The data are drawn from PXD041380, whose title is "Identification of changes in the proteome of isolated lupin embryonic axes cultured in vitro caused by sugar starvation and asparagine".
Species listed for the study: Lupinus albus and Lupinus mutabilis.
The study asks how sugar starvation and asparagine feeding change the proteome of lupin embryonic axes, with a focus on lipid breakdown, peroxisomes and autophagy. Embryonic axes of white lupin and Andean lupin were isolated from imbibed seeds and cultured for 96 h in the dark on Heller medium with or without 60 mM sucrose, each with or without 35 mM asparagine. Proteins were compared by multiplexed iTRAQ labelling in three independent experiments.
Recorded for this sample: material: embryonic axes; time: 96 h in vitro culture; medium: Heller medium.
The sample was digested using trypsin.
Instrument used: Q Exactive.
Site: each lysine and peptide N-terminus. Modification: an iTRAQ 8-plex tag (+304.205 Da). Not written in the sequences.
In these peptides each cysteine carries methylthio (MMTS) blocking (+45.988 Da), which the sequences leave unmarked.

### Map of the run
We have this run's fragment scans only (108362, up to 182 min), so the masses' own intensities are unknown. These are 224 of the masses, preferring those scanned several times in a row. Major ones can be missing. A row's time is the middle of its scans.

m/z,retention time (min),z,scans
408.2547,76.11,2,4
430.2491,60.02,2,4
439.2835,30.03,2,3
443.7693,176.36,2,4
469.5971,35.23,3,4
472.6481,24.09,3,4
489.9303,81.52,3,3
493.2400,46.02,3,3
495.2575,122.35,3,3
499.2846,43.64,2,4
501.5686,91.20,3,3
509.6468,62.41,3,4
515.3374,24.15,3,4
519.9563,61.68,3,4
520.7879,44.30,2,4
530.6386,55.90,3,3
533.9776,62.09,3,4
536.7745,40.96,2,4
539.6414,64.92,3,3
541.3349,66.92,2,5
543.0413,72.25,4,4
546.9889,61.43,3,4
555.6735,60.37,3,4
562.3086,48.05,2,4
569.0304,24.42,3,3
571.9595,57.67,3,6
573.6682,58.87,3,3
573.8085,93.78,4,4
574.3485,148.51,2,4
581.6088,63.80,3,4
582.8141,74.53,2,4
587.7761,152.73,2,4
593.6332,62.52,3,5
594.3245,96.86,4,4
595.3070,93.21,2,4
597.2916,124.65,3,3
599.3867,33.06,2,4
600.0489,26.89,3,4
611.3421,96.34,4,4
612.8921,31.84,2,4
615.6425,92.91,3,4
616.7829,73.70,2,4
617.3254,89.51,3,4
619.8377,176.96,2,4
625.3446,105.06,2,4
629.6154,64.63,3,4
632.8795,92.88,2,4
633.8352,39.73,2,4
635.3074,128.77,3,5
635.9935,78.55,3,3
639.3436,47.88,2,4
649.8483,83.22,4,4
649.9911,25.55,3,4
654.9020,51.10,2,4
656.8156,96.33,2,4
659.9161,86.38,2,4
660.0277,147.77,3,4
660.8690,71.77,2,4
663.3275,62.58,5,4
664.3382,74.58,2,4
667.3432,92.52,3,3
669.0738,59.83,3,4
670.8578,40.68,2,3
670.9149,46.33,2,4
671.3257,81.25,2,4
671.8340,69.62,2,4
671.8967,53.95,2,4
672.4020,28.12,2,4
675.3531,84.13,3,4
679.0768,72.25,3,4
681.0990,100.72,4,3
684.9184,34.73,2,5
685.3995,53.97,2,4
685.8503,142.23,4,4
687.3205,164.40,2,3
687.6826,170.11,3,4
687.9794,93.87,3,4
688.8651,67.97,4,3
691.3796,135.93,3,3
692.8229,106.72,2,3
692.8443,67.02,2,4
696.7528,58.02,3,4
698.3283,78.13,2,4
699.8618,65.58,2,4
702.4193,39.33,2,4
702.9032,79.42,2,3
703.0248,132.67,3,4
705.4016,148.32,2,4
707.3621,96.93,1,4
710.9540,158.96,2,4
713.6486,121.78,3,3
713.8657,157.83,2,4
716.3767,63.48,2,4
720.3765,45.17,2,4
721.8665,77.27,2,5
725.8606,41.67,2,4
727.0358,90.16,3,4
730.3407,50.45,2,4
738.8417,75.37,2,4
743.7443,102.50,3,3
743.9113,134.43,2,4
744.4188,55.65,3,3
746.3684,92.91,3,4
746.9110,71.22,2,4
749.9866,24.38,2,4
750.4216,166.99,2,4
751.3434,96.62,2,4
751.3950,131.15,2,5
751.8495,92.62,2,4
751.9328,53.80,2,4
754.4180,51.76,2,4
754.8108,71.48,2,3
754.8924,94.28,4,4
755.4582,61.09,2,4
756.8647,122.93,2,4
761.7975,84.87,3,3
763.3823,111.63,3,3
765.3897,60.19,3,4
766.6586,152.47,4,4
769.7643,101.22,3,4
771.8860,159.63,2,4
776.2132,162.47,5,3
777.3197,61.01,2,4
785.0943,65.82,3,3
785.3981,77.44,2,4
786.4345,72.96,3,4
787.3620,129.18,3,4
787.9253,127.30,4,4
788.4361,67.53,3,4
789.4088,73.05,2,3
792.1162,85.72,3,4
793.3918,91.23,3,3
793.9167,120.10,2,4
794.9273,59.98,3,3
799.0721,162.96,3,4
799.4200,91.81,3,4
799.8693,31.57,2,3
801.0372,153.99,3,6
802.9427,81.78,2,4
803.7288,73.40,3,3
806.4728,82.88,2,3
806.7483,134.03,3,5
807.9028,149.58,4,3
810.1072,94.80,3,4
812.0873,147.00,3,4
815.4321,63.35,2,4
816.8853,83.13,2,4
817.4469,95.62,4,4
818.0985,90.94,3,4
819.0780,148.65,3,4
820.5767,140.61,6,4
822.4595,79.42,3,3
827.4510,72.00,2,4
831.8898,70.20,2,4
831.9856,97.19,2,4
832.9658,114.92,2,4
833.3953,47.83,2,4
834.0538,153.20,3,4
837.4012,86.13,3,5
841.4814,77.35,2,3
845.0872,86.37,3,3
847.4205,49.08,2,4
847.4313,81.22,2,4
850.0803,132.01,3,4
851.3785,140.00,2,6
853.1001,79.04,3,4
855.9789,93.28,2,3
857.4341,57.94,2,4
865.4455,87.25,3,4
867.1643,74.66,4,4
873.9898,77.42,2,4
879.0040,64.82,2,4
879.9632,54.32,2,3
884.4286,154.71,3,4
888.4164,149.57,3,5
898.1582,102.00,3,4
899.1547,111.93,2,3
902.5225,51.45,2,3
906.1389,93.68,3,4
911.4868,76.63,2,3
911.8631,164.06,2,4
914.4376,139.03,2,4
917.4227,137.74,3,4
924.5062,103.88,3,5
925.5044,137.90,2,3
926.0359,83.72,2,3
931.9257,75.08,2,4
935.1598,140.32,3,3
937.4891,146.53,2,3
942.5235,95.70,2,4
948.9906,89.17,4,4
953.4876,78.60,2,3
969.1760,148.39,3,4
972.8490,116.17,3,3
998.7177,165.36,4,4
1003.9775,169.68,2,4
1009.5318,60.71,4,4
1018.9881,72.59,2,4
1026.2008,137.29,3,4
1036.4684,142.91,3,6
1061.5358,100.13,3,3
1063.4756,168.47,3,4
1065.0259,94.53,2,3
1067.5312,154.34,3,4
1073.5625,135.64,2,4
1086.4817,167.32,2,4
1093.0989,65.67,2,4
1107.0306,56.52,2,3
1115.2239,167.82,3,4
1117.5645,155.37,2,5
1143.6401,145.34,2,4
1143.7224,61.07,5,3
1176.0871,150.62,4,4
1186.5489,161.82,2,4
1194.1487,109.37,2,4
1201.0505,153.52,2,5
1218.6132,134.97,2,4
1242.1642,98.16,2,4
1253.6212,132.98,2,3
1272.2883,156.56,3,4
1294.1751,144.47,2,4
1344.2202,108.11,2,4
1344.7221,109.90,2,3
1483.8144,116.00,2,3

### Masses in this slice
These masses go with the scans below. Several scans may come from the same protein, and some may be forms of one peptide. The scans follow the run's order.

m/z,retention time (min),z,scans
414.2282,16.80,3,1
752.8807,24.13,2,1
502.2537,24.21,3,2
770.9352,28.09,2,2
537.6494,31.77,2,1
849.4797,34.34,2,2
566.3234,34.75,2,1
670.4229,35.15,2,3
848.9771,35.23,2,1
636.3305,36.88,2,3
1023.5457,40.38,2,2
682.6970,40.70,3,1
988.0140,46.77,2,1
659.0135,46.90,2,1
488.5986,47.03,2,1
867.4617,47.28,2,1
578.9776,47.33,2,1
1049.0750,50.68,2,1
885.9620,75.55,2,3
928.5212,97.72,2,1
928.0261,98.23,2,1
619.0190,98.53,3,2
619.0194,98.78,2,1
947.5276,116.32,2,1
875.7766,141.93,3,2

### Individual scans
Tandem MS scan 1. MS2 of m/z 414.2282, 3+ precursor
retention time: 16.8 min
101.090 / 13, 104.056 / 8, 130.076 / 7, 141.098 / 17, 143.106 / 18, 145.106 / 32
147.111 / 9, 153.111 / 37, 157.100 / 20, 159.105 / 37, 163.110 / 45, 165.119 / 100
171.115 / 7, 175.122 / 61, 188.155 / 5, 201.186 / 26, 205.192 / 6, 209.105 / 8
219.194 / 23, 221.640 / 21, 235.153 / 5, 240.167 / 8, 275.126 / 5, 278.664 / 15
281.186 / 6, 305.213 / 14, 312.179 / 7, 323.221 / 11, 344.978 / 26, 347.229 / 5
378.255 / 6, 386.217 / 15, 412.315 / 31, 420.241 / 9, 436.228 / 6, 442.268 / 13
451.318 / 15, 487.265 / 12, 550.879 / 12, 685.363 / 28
Annotation: 175.122 (y1), 386.217 (y3), 487.265 (y4), 685.363 (y6), 442.268 (b1), 221.640 (b1 2+), 278.664 (b2 2+), 305.213 (intact tag)
Ranking:
1. HNPTTPNR | 0.60
2. something else | 0.40

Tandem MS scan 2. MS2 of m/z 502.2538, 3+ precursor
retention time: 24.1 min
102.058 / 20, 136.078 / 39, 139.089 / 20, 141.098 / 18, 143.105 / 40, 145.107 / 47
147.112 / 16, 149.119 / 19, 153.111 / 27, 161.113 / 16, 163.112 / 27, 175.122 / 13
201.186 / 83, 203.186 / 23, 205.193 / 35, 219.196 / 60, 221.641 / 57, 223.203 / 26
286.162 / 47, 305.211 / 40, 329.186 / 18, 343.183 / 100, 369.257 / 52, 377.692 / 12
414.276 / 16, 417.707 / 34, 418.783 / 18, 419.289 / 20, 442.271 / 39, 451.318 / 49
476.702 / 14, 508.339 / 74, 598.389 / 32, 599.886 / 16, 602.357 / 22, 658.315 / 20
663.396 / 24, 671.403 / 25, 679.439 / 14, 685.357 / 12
Annotation: 451.318 (y1), 508.339 (y2), 671.403 (y3), 442.271 (b1), 221.641 (b1 2+), 286.162 (b2 2+), 685.357 (b3), 343.183 (b3 2+), 414.276 (a1), 305.211 (intact tag)
Ranking:
1. HENCYGK | 0.99

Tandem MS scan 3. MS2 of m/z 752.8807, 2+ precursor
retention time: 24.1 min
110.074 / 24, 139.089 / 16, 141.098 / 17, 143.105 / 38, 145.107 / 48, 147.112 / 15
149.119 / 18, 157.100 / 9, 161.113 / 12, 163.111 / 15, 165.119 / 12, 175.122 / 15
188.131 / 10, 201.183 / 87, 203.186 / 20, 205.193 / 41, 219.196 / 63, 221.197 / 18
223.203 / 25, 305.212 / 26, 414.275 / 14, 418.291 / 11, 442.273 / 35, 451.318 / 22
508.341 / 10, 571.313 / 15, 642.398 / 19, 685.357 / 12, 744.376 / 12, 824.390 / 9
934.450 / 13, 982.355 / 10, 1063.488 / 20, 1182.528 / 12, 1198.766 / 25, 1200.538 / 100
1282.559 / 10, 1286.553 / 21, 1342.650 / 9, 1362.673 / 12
Same neutral mass as scan 2, at another charge and at about the same time. Recurring here: scan 2's b1, b3, y1 and y2.
Annotation: 451.318 (y1), 508.341 (y2), 934.450 (y5), 1063.488 (y6), 442.273 (b1), 571.313 (b2), 685.357 (b3), 414.275 (a1), 110.074 (immonium H), 305.212 (intact tag)
Ranking:
1. HENCYGK | 0.95

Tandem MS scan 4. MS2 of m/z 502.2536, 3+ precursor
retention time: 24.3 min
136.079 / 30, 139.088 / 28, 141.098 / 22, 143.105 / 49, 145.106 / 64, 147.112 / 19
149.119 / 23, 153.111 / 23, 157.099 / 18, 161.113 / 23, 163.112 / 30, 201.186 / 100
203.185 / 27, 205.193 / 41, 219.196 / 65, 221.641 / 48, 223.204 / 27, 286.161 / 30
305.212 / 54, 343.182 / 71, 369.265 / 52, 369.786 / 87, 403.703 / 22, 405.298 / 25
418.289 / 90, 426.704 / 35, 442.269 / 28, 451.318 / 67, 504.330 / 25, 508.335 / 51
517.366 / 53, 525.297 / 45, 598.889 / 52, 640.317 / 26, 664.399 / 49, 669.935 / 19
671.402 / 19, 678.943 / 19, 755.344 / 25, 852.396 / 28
Same precursor as scan 2 and at about the same time. Shared peaks include that scan's b1, b1 2+, b2 2+, b3 2+, y1, y2 and y3.
Annotation: 451.318 (y1), 508.335 (y2), 671.402 (y3), 442.269 (b1), 221.641 (b1 2+), 286.161 (b2 2+), 343.182 (b3 2+), 305.212 (intact tag)
Ranking:
1. HENCYGK | 0.99

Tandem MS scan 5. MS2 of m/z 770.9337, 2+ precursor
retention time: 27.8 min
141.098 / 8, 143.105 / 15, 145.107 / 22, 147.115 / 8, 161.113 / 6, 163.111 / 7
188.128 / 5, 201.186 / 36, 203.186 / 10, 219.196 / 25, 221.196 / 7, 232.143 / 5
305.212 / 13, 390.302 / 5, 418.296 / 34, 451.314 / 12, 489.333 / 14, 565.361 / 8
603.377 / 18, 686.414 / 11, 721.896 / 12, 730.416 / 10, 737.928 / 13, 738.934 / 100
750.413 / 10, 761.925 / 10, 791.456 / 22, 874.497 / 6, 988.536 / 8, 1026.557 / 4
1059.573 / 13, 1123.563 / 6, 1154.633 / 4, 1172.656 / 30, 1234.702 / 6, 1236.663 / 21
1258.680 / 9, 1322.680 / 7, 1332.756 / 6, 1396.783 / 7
Annotation: 451.314 (y1), 565.361 (y2), 791.456 (y4), 1123.563 (y7), 418.296 (b1), 489.333 (b2), 603.377 (b3), 750.413 (b4), 874.497 (y5-CH4SO), 988.536 (y6-CH4SO), 1059.573 (y7-CH4SO), 686.414 (b4-CH4SO), 1026.557 (b7-CH4SO), 390.302 (a1), 738.934 (p-CH4SO 2+), 761.925 (p-H2O 2+), 305.212 (intact tag)
Ranking:
1. LANM(+15.99)PENK | 0.99

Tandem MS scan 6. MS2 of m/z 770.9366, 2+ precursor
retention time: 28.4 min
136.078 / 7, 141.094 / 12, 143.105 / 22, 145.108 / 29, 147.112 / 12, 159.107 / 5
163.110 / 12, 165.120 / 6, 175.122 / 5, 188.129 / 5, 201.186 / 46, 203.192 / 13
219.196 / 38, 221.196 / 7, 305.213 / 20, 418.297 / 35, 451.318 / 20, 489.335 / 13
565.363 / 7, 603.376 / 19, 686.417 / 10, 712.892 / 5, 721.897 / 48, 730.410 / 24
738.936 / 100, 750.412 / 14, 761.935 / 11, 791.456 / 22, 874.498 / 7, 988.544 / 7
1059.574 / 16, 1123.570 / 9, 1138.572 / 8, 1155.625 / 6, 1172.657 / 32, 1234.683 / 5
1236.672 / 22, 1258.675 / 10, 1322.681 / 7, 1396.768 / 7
Same precursor as scan 5. The peaks in common include that scan's b1, b2, b3, b4, y1, y2, y4 and y7.
Annotation: 451.318 (y1), 565.363 (y2), 791.456 (y4), 1123.570 (y7), 418.297 (b1), 489.335 (b2), 603.376 (b3), 750.412 (b4), 874.498 (y5-CH4SO), 1059.574 (y7-CH4SO), 686.417 (b4-CH4SO), 738.936 (p-CH4SO 2+), 761.935 (p-H2O 2+), 305.213 (intact tag)
Ranking:
1. LANM(+15.99)PENK | 0.99

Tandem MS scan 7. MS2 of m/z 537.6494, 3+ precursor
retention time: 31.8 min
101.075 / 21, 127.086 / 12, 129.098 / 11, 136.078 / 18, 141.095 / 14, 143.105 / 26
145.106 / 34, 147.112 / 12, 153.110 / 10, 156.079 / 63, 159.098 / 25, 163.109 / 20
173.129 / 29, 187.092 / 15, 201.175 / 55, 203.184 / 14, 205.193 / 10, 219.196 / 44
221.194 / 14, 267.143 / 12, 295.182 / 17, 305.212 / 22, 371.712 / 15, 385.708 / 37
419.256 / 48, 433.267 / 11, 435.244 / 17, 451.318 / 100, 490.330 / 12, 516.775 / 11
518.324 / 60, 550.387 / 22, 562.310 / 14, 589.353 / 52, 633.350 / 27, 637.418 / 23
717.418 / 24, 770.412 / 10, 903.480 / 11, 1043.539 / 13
Annotation: 451.318 (y1), 550.387 (y2), 637.418 (y3), 419.256 (b1), 518.324 (b2), 717.418 (b4), 903.480 (b6), 1043.539 (b8-H2O), 490.330 (a2), 305.212 (intact tag)
Ranking:
1. NVAQADASVK | 0.99

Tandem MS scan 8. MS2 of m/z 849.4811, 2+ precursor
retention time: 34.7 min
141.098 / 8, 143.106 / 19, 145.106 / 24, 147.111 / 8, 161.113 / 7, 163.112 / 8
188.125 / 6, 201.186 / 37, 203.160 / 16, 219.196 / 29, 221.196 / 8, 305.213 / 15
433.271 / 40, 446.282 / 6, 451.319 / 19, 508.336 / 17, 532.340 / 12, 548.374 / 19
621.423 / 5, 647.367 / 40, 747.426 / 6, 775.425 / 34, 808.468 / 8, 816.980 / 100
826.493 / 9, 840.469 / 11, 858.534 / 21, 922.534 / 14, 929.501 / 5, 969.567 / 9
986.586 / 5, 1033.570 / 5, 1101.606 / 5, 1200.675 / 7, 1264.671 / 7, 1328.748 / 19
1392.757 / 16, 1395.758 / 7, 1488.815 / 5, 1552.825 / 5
Annotation: 451.319 (y1), 508.336 (y2), 621.423 (y3), 922.534 (y6), 433.271 (b1), 532.340 (b2), 647.367 (b3), 775.425 (b4), 929.501 (b6), 858.534 (y6-CH4SO), 1033.570 (y7-NH3), 747.426 (a4), 816.980 (p-CH4SO 2+), 840.469 (p-NH3 2+), 305.213 (intact tag)
Ranking:
1. QVDQPGM(+15.99)IGK with an M+1 precursor | 0.98

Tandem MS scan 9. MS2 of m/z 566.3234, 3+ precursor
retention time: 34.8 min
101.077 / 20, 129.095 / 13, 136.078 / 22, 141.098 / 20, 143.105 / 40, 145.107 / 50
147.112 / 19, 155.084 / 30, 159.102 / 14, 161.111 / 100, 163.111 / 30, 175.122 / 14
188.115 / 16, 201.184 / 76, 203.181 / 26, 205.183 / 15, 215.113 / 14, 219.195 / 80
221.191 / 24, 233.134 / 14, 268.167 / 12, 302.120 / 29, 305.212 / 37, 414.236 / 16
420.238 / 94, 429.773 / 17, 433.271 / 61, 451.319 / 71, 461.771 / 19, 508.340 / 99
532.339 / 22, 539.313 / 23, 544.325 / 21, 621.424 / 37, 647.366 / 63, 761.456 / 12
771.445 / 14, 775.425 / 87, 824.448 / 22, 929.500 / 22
Annotation: 451.319 (y1), 508.340 (y2), 621.424 (y3), 461.771 (y6 2+), 433.271 (b1), 532.339 (b2), 647.366 (b3), 775.425 (b4), 929.500 (b6), 429.773 (y6-CH4SO 2+), 305.212 (intact tag)
Ranking:
1. QVDQPGM(+15.99)IGK | 0.99

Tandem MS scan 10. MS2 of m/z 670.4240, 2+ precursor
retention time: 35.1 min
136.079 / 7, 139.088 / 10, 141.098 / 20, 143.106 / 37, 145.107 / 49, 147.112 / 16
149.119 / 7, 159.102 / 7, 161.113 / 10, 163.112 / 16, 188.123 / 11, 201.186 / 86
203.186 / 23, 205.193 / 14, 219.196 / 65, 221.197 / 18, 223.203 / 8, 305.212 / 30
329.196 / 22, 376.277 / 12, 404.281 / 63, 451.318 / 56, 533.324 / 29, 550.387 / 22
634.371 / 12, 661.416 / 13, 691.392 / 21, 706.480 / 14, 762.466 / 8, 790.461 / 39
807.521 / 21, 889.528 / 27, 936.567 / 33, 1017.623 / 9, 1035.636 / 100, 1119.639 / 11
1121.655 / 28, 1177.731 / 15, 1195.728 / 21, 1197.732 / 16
Annotation: 451.318 (y1), 550.387 (y2), 706.480 (y4), 807.521 (y5), 936.567 (y6), 404.281 (b1), 533.324 (b2), 634.371 (b3), 691.392 (b4), 790.461 (b5), 889.528 (b6), 762.466 (a5), 661.416 (p-H2O 2+), 305.212 (intact tag)
Ranking:
1. VETGVVK | 0.85
2. something else | 0.15

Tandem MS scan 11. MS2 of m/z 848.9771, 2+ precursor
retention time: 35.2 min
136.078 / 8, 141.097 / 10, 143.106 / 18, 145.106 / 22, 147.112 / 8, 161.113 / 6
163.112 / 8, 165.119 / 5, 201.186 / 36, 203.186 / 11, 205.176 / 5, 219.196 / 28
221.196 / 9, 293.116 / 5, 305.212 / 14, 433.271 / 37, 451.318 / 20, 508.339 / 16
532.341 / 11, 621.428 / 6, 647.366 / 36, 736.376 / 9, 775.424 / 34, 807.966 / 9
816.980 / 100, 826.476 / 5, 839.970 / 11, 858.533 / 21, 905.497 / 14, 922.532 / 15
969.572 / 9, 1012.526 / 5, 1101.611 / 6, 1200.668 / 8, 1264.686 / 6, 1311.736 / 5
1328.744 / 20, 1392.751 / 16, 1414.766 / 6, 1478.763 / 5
Same neutral mass as scan 9, at another charge and at about the same time. Recurring here: scan 9's b1, b2, b3, b4, y1, y2 and y3.
Annotation: 451.318 (y1), 508.339 (y2), 621.428 (y3), 922.532 (y6), 1264.686 (y9), 433.271 (b1), 532.341 (b2), 647.366 (b3), 775.424 (b4), 858.533 (y6-CH4SO), 905.497 (y6-NH3), 816.980 (p-CH4SO 2+), 839.970 (p-H2O 2+), 305.212 (intact tag)
Ranking:
1. QVDQPGM(+15.99)IGK | 0.95

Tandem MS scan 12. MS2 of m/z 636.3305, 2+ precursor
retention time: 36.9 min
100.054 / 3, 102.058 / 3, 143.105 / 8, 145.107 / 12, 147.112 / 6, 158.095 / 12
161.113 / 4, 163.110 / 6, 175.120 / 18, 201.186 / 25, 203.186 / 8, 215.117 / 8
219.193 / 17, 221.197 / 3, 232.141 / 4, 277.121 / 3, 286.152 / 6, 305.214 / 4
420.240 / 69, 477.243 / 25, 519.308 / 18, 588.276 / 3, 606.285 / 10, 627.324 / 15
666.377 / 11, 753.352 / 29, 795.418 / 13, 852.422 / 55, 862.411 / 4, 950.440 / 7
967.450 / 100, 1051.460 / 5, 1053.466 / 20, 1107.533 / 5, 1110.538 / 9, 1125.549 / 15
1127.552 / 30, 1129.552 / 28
Annotation: 175.120 (y1), 232.141 (y2), 477.243 (y5), 606.285 (y6), 753.352 (y7), 852.422 (y8), 420.240 (b1), 519.308 (b2), 666.377 (b3), 795.418 (b4), 158.095 (y1-NH3), 215.117 (y2-NH3), 286.152 (y3-NH3), 588.276 (y6-H2O), 627.324 (p-H2O 2+), 277.121 (internal-FE), 305.214 (intact tag)
Ranking:
1. DVFESSAGR | 0.99

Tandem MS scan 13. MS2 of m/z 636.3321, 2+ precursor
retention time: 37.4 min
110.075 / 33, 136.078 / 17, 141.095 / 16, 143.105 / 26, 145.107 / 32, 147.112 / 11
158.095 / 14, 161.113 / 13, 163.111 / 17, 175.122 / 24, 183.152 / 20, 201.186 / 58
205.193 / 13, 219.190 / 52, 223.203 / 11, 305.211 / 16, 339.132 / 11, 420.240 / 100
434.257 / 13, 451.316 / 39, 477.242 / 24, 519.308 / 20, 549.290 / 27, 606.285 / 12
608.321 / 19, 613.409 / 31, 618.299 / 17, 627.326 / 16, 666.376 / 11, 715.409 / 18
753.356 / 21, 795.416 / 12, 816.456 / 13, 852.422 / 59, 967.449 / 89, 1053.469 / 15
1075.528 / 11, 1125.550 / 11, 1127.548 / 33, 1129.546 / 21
The same precursor as scan 12. Recurring here: scan 12's b2, b3, b4, y1, y5, y6, y7 and y8.
Annotation: 175.122 (y1), 477.242 (y5), 606.285 (y6), 753.356 (y7), 852.422 (y8), 420.240 (b1), 519.308 (b2), 666.376 (b3), 795.416 (b4), 158.095 (y1-NH3), 627.326 (p-H2O 2+), 305.211 (intact tag)
Ranking:
1. DVFESSAGR | 0.99

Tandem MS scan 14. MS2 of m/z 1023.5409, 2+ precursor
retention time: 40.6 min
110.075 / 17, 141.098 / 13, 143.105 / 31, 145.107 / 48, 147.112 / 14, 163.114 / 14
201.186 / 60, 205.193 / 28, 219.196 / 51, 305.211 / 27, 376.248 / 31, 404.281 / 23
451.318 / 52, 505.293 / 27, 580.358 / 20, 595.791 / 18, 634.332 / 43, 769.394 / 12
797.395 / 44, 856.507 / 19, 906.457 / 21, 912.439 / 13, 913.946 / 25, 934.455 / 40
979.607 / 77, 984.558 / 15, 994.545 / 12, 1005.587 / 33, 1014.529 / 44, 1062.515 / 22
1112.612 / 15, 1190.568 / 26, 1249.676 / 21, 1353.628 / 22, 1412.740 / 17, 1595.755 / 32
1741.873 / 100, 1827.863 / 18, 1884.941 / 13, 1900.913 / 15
Annotation: 451.318 (y1), 580.358 (y2), 856.507 (y4), 984.558 (y5), 1112.612 (y6), 1249.676 (y7), 1412.740 (y8), 376.248 (b1), 505.293 (b2), 634.332 (b3), 797.395 (b4), 934.455 (b5), 1062.515 (b6), 1190.568 (b7), 595.791 (b7 2+), 1353.628 (b8), 1595.755 (b10), 906.457 (a5), 1014.529 (p-H2O 2+), 305.211 (intact tag)
Ranking:
1. AEEYHQQYLEK | 0.99

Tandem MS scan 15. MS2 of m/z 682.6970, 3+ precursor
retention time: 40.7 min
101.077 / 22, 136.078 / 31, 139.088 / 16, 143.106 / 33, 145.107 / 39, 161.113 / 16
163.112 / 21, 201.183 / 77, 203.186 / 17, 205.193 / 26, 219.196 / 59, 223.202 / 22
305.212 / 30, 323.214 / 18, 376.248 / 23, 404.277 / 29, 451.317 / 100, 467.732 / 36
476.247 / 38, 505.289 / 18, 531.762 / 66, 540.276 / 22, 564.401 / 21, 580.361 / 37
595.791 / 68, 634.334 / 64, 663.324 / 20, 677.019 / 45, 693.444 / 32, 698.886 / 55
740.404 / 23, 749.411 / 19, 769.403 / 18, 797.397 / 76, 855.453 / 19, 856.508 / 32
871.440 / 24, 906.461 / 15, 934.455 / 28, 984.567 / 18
Same neutral mass as scan 14, at another charge and at about the same time. Recurring here: scan 14's b3, b4, b5, b7 2+, y1, y2, y4 and y5.
Annotation: 451.317 (y1), 580.361 (y2), 693.444 (y3), 856.508 (y4), 984.567 (y5), 376.248 (b1), 505.289 (b2), 634.334 (b3), 797.397 (b4), 934.455 (b5), 467.732 (b5 2+), 531.762 (b6 2+), 595.791 (b7 2+), 769.403 (a4), 906.461 (a5), 677.019 (p-NH3 3+), 305.212 (intact tag)
Ranking:
1. AEEYHQQYLEK | 0.99

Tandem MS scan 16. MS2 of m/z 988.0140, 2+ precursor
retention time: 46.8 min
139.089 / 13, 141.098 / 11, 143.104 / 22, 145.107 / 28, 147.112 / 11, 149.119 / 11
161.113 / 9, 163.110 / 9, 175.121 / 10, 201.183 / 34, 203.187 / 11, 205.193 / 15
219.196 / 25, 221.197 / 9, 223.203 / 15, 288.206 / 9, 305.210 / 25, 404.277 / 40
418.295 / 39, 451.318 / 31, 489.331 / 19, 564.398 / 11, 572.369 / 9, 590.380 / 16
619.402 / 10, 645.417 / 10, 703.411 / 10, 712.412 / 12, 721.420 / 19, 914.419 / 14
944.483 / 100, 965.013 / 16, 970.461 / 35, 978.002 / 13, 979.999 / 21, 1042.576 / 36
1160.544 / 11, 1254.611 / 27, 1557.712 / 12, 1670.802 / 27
Annotation: 451.318 (y1), 712.412 (y4), 1254.611 (y9), 418.295 (b1), 489.331 (b2), 590.380 (b3), 721.420 (b4), 572.369 (b3-H2O), 703.411 (b4-H2O), 305.210 (intact tag)
Ranking:
1. LATMPDNTDSSSK | 0.99

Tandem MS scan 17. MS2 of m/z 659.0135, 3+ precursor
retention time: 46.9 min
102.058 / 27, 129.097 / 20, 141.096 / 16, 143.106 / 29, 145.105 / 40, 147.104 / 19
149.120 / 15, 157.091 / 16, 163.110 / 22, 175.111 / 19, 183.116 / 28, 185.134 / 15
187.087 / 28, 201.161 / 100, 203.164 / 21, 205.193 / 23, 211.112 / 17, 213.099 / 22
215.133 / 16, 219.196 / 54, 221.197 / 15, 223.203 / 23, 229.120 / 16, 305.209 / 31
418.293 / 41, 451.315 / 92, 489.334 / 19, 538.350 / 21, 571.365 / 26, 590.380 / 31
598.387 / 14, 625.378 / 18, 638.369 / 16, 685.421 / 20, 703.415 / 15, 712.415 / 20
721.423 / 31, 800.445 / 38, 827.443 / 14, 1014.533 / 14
Same neutral mass as scan 16, in a different charge state and at about the same time. Recurring here: that scan's b1, b2, b3, b4, y1 and y4.
Annotation: 451.315 (y1), 538.350 (y2), 625.378 (y3), 712.415 (y4), 827.443 (y5), 418.293 (b1), 489.334 (b2), 590.380 (b3), 721.423 (b4), 703.415 (b4-H2O)
Ranking:
1. LATMPDNTDSSSK | 0.99

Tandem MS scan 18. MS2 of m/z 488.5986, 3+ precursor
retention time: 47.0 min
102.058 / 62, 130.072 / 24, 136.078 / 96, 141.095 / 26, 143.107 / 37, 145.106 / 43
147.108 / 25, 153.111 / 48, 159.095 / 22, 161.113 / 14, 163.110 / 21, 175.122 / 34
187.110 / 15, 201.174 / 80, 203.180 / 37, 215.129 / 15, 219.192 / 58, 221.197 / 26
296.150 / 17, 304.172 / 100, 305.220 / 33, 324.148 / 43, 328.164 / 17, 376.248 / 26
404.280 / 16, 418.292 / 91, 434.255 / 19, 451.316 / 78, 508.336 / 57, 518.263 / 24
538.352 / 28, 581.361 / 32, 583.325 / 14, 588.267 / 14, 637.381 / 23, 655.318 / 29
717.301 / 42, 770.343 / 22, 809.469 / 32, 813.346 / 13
Annotation: 175.122 (y1), 518.263 (y4), 655.318 (y5), 328.164 (y5 2+), 770.343 (y6), 418.292 (b1), 581.361 (b2), 809.469 (b4), 136.078 (immonium Y)
Ranking:
1. LYLDHVDER | 0.99

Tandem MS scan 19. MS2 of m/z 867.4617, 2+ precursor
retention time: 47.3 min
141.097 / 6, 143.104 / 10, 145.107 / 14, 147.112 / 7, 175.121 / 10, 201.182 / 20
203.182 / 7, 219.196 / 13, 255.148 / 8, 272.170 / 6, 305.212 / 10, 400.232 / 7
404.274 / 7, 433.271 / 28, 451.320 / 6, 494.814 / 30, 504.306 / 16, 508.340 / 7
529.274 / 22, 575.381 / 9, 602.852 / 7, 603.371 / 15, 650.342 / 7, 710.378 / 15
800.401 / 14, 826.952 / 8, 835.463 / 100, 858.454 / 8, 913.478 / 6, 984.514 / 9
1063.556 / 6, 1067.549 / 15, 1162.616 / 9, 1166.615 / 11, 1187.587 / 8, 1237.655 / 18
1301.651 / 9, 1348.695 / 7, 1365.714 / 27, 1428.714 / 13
Annotation: 175.121 (y1), 272.170 (y2), 400.232 (y3), 529.274 (y4), 800.401 (y7), 913.478 (y8), 984.514 (y9), 1301.651 (y12), 433.271 (b1), 504.306 (b2), 603.371 (b3), 255.148 (y2-NH3), 1067.549 (y10-CH4SO), 1166.615 (y11-CH4SO), 1237.655 (y12-CH4SO), 575.381 (a3), 835.463 (p-CH4SO 2+), 858.454 (p-H2O 2+), 305.212 (intact tag)
Ranking:
1. QAVM(+15.99)AIGVDEQPR | 0.99

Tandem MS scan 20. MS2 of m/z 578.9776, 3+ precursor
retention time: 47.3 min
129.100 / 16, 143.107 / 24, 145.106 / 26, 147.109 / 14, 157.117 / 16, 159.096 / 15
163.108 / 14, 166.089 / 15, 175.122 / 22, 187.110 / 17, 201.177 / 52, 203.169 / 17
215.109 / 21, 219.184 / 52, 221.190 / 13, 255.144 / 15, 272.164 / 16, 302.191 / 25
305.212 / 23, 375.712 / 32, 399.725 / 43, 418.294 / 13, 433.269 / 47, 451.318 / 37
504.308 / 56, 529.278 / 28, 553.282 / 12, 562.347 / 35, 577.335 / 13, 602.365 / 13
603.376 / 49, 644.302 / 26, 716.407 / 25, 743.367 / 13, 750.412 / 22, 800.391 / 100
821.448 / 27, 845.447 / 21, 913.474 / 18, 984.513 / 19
Annotation: 175.122 (y1), 529.278 (y4), 644.302 (y5), 743.367 (y6), 800.391 (y7), 913.474 (y8), 984.513 (y9), 433.269 (b1), 504.308 (b2), 603.376 (b3), 750.412 (b4), 821.448 (b5), 255.144 (y2-NH3), 305.212 (intact tag)
Ranking:
1. QAVM(+15.99)AIGVDEQPR with an M+1 precursor | 0.99

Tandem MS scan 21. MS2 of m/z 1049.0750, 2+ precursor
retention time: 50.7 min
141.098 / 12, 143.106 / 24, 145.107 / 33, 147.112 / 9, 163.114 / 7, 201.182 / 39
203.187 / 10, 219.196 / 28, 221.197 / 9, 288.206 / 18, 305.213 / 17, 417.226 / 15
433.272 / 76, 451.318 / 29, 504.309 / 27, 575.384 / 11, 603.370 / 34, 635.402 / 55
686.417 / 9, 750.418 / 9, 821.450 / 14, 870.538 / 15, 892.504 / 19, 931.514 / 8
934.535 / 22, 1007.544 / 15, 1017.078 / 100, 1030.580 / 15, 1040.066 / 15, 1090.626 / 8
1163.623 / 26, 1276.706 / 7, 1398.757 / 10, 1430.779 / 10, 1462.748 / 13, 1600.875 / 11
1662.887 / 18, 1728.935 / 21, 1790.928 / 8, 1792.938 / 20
Annotation: 451.318 (y1), 635.402 (y3), 892.504 (y5), 1163.623 (y8), 1276.706 (y9), 433.272 (b1), 504.309 (b2), 750.418 (b4), 821.450 (b5), 934.535 (b6), 1090.626 (b8), 1462.748 (b11), 1430.779 (y11-CH4SO), 686.417 (b4-CH4SO), 870.538 (b6-CH4SO), 1398.757 (b11-CH4SO), 575.384 (a3), 1017.078 (p-CH4SO 2+), 1040.066 (p-H2O 2+), 305.213 (intact tag)
Ranking:
1. QAVM(+15.99)AIGVDEQPSK | 0.99

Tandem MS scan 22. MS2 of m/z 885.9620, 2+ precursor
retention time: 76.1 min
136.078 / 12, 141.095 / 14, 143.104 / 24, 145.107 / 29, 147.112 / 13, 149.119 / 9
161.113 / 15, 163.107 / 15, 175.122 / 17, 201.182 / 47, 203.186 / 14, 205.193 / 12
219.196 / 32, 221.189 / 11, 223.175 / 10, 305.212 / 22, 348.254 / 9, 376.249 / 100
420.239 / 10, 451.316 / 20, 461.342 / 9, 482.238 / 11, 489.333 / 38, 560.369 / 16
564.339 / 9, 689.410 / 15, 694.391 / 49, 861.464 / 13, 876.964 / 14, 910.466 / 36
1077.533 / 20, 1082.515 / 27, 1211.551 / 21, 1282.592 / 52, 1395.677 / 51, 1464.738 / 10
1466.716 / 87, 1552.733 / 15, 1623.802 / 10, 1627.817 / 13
Annotation: none made
Ranking: no reliable match

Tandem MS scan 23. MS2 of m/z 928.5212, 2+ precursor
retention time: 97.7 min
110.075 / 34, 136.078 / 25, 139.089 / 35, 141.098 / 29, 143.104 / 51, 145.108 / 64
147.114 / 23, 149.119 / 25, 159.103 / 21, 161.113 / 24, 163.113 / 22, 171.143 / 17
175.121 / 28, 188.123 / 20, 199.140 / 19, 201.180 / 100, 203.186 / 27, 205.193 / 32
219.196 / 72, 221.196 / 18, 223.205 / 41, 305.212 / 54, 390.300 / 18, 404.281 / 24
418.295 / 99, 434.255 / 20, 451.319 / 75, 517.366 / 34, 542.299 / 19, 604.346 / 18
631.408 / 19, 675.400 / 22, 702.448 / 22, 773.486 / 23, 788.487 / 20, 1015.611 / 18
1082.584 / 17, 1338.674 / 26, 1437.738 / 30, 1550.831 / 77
Annotation: 451.319 (y1), 1082.584 (y6), 1338.674 (y9), 1437.738 (y10), 418.295 (b1), 517.366 (b2), 631.408 (b3), 702.448 (b4), 773.486 (b5), 1015.611 (b7), 390.300 (a1), 305.212 (intact tag)
Ranking:
1. IVNAALEEEMK with an M+1 precursor | 0.99

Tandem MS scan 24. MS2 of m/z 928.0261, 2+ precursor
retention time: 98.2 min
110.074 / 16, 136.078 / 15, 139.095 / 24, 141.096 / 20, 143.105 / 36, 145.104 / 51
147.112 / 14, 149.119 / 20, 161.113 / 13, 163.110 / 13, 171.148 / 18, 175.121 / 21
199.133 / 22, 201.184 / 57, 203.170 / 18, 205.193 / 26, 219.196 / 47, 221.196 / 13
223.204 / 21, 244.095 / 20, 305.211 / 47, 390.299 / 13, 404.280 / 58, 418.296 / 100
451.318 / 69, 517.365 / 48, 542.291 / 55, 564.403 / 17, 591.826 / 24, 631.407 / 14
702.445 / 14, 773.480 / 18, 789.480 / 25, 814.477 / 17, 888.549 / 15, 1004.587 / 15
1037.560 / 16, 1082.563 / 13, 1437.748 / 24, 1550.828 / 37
Annotation: 451.318 (y1), 1082.563 (y6), 1437.748 (y10), 418.296 (b1), 517.365 (b2), 631.407 (b3), 702.445 (b4), 773.480 (b5), 390.299 (a1), 305.211 (intact tag)
Ranking:
1. IVNAALEEEMK | 0.99

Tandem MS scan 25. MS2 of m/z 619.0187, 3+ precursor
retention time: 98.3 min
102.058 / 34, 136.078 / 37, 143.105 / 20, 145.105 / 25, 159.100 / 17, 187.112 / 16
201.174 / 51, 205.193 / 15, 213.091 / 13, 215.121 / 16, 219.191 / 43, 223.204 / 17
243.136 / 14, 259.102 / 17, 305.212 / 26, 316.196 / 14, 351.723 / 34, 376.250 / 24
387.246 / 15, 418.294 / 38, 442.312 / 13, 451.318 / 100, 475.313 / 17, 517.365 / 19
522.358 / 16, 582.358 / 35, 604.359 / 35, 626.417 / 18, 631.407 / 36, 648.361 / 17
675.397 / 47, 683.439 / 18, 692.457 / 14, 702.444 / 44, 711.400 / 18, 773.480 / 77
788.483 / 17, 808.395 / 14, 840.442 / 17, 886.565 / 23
Same neutral mass as scan 24, at another charge and at about the same time. Recurring here: that scan's b1, b2, b3, b4, b5 and y1.
Annotation: 451.318 (y1), 582.358 (y2), 711.400 (y3), 840.442 (y4), 418.294 (b1), 517.365 (b2), 631.407 (b3), 702.444 (b4), 773.480 (b5), 886.565 (b6), 305.212 (intact tag)
Ranking:
1. IVNAALEEEMK | 0.99

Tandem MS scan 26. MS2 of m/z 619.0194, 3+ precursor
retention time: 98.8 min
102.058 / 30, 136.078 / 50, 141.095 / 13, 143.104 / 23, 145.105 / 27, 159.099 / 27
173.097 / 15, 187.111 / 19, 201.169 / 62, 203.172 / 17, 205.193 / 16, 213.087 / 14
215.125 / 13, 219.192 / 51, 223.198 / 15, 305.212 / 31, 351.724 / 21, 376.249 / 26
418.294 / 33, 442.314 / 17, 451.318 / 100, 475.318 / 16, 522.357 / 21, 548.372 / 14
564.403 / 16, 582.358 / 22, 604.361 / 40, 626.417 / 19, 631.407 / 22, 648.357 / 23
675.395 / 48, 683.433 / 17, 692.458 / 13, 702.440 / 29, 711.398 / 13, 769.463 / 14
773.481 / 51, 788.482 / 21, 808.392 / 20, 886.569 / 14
The same neutral mass as scan 24, in a different charge state. Shared peaks include scan 24's b1, b3, b4, b5 and y1.
Annotation: 451.318 (y1), 582.358 (y2), 711.398 (y3), 418.294 (b1), 631.407 (b3), 702.440 (b4), 773.481 (b5), 886.569 (b6), 305.212 (intact tag)
Ranking:
1. IVNAALEEEMK | 0.99

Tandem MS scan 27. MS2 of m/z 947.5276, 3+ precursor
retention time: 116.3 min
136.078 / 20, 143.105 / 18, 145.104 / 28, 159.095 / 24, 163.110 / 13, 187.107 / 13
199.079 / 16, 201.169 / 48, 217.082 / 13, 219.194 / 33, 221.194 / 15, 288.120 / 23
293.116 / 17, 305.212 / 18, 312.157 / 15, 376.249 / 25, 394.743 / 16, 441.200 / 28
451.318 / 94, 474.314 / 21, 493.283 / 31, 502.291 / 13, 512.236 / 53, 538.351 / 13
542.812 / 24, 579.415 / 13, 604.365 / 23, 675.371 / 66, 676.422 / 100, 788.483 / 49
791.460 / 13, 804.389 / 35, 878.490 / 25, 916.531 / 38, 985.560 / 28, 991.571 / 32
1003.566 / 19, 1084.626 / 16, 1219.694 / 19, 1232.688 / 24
Annotation: 451.318 (y1), 538.351 (y2), 376.249 (b1), 604.365 (b3), 1003.566 (b8), 985.560 (b8-H2O), 305.212 (intact tag)
Ranking:
1. ALDAGTVAQAALDVFTEEPPSK with an M+2 precursor | 0.35
2. something else | 0.65

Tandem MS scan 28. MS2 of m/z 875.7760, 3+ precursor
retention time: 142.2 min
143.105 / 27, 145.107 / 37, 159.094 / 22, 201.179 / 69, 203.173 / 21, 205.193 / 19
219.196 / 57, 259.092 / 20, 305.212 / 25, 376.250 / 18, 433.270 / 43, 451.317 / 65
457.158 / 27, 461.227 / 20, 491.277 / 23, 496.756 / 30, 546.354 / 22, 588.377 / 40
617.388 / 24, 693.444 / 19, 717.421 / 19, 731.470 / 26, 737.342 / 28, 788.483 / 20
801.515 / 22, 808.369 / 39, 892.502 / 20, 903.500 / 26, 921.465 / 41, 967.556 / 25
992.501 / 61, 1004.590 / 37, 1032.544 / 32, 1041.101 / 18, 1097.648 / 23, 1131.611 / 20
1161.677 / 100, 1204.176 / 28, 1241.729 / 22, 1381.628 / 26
Annotation: 451.317 (y1), 588.377 (y2), 717.421 (y3), 903.500 (y4), 1032.544 (y5), 1131.611 (y6), 376.250 (b1), 491.277 (b2), 737.342 (b4), 921.465 (b6), 992.501 (b7), 1381.628 (b10), 159.094 (immonium W), 305.212 (intact tag)
Ranking:
1. ADMDALAMQ(+0.98)ELVEWEHK | 0.90

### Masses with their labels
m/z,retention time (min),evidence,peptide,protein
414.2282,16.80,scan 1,HNPTTPNR (uncertain),"peptide-methionine (S)-S-oxide reductase (A0A6A4PSR1), if the peptide is right"
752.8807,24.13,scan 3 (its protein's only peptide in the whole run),HENCYGK,alpha-L-fucosidase (A0AAV1XJR9) (rests on one peptide)
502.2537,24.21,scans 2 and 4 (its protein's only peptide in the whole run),HENCYGK,alpha-L-fucosidase (A0AAV1XJR9) (rests on one peptide)
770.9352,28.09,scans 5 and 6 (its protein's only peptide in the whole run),LANM(+15.99)PENK,Cysteine synthase (A0A6A5LXS5) (rests on one peptide)
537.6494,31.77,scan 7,NVAQADASVK,D-3-phosphoglycerate dehydrogenase (A0AAV1XHU4)
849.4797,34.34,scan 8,QVDQPGM(+15.99)IGK with an M+1 precursor,D-3-phosphoglycerate dehydrogenase (A0AAV1XHU4)
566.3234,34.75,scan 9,QVDQPGM(+15.99)IGK,D-3-phosphoglycerate dehydrogenase (A0AAV1XHU4)
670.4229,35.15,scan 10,VETGVVK,-
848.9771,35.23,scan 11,QVDQPGM(+15.99)IGK,D-3-phosphoglycerate dehydrogenase (A0AAV1XHU4)
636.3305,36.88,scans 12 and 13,DVFESSAGR,D-3-phosphoglycerate dehydrogenase (A0AAV1XHU4)
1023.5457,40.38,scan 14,AEEYHQQYLEK,peptide-methionine (S)-S-oxide reductase (A0A6A4PSR1)
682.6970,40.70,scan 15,AEEYHQQYLEK,peptide-methionine (S)-S-oxide reductase (A0A6A4PSR1)
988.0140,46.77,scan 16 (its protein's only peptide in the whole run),LATMPDNTDSSSK,Putative transcription factor WD40-like family (A0A6A4P5Y3) (rests on one peptide)
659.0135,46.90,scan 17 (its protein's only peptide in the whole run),LATMPDNTDSSSK,Putative transcription factor WD40-like family (A0A6A4P5Y3) (rests on one peptide)
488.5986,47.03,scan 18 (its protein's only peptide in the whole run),LYLDHVDER,Trichome birefringence-like N-terminal domain-containing protein (A0AAV1YBY7) (rests on one peptide)
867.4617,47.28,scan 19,QAVM(+15.99)AIGVDEQPR,a variant or close relative of D-3-phosphoglycerate dehydrogenase (A0AAV1XHU4)
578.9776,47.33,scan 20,QAVM(+15.99)AIGVDEQPR with an M+1 precursor,a variant or close relative of D-3-phosphoglycerate dehydrogenase (A0AAV1XHU4)
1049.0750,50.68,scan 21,QAVM(+15.99)AIGVDEQPSK,a variant or close relative of D-3-phosphoglycerate dehydrogenase (A0AAV1XHU4)
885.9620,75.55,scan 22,no label,-
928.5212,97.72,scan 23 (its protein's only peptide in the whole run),IVNAALEEEMK with an M+1 precursor,Protein BOLA2 (A0AAV1WBS2) (rests on one peptide)
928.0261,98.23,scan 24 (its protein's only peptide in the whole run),IVNAALEEEMK,Protein BOLA2 (A0AAV1WBS2) (rests on one peptide)
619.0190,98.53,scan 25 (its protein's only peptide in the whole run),IVNAALEEEMK,Protein BOLA2 (A0AAV1WBS2) (rests on one peptide)
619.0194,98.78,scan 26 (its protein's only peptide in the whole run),IVNAALEEEMK,Protein BOLA2 (A0AAV1WBS2) (rests on one peptide)
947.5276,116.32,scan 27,ALDAGTVAQAALDVFTEEPPSK with an M+2 precursor (only a guess),"D-3-phosphoglycerate dehydrogenase (A0AAV1XHU4), if the peptide is right"
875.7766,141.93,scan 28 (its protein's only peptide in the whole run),ADMDALAMQ(+0.98)ELVEWEHK,Putative peptidase M20 (A0A6A5N777) (rests on one peptide)

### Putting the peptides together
- Scans 7, 8, 9, 11, 12, 13, 19, 20 and 21: 5 peptides of D-3-phosphoglycerate dehydrogenase (LLUT_LOCUS21820, A0AAV1XHU4, Lupinus luteus) or of its close relatives. Scan 27 may belong here too.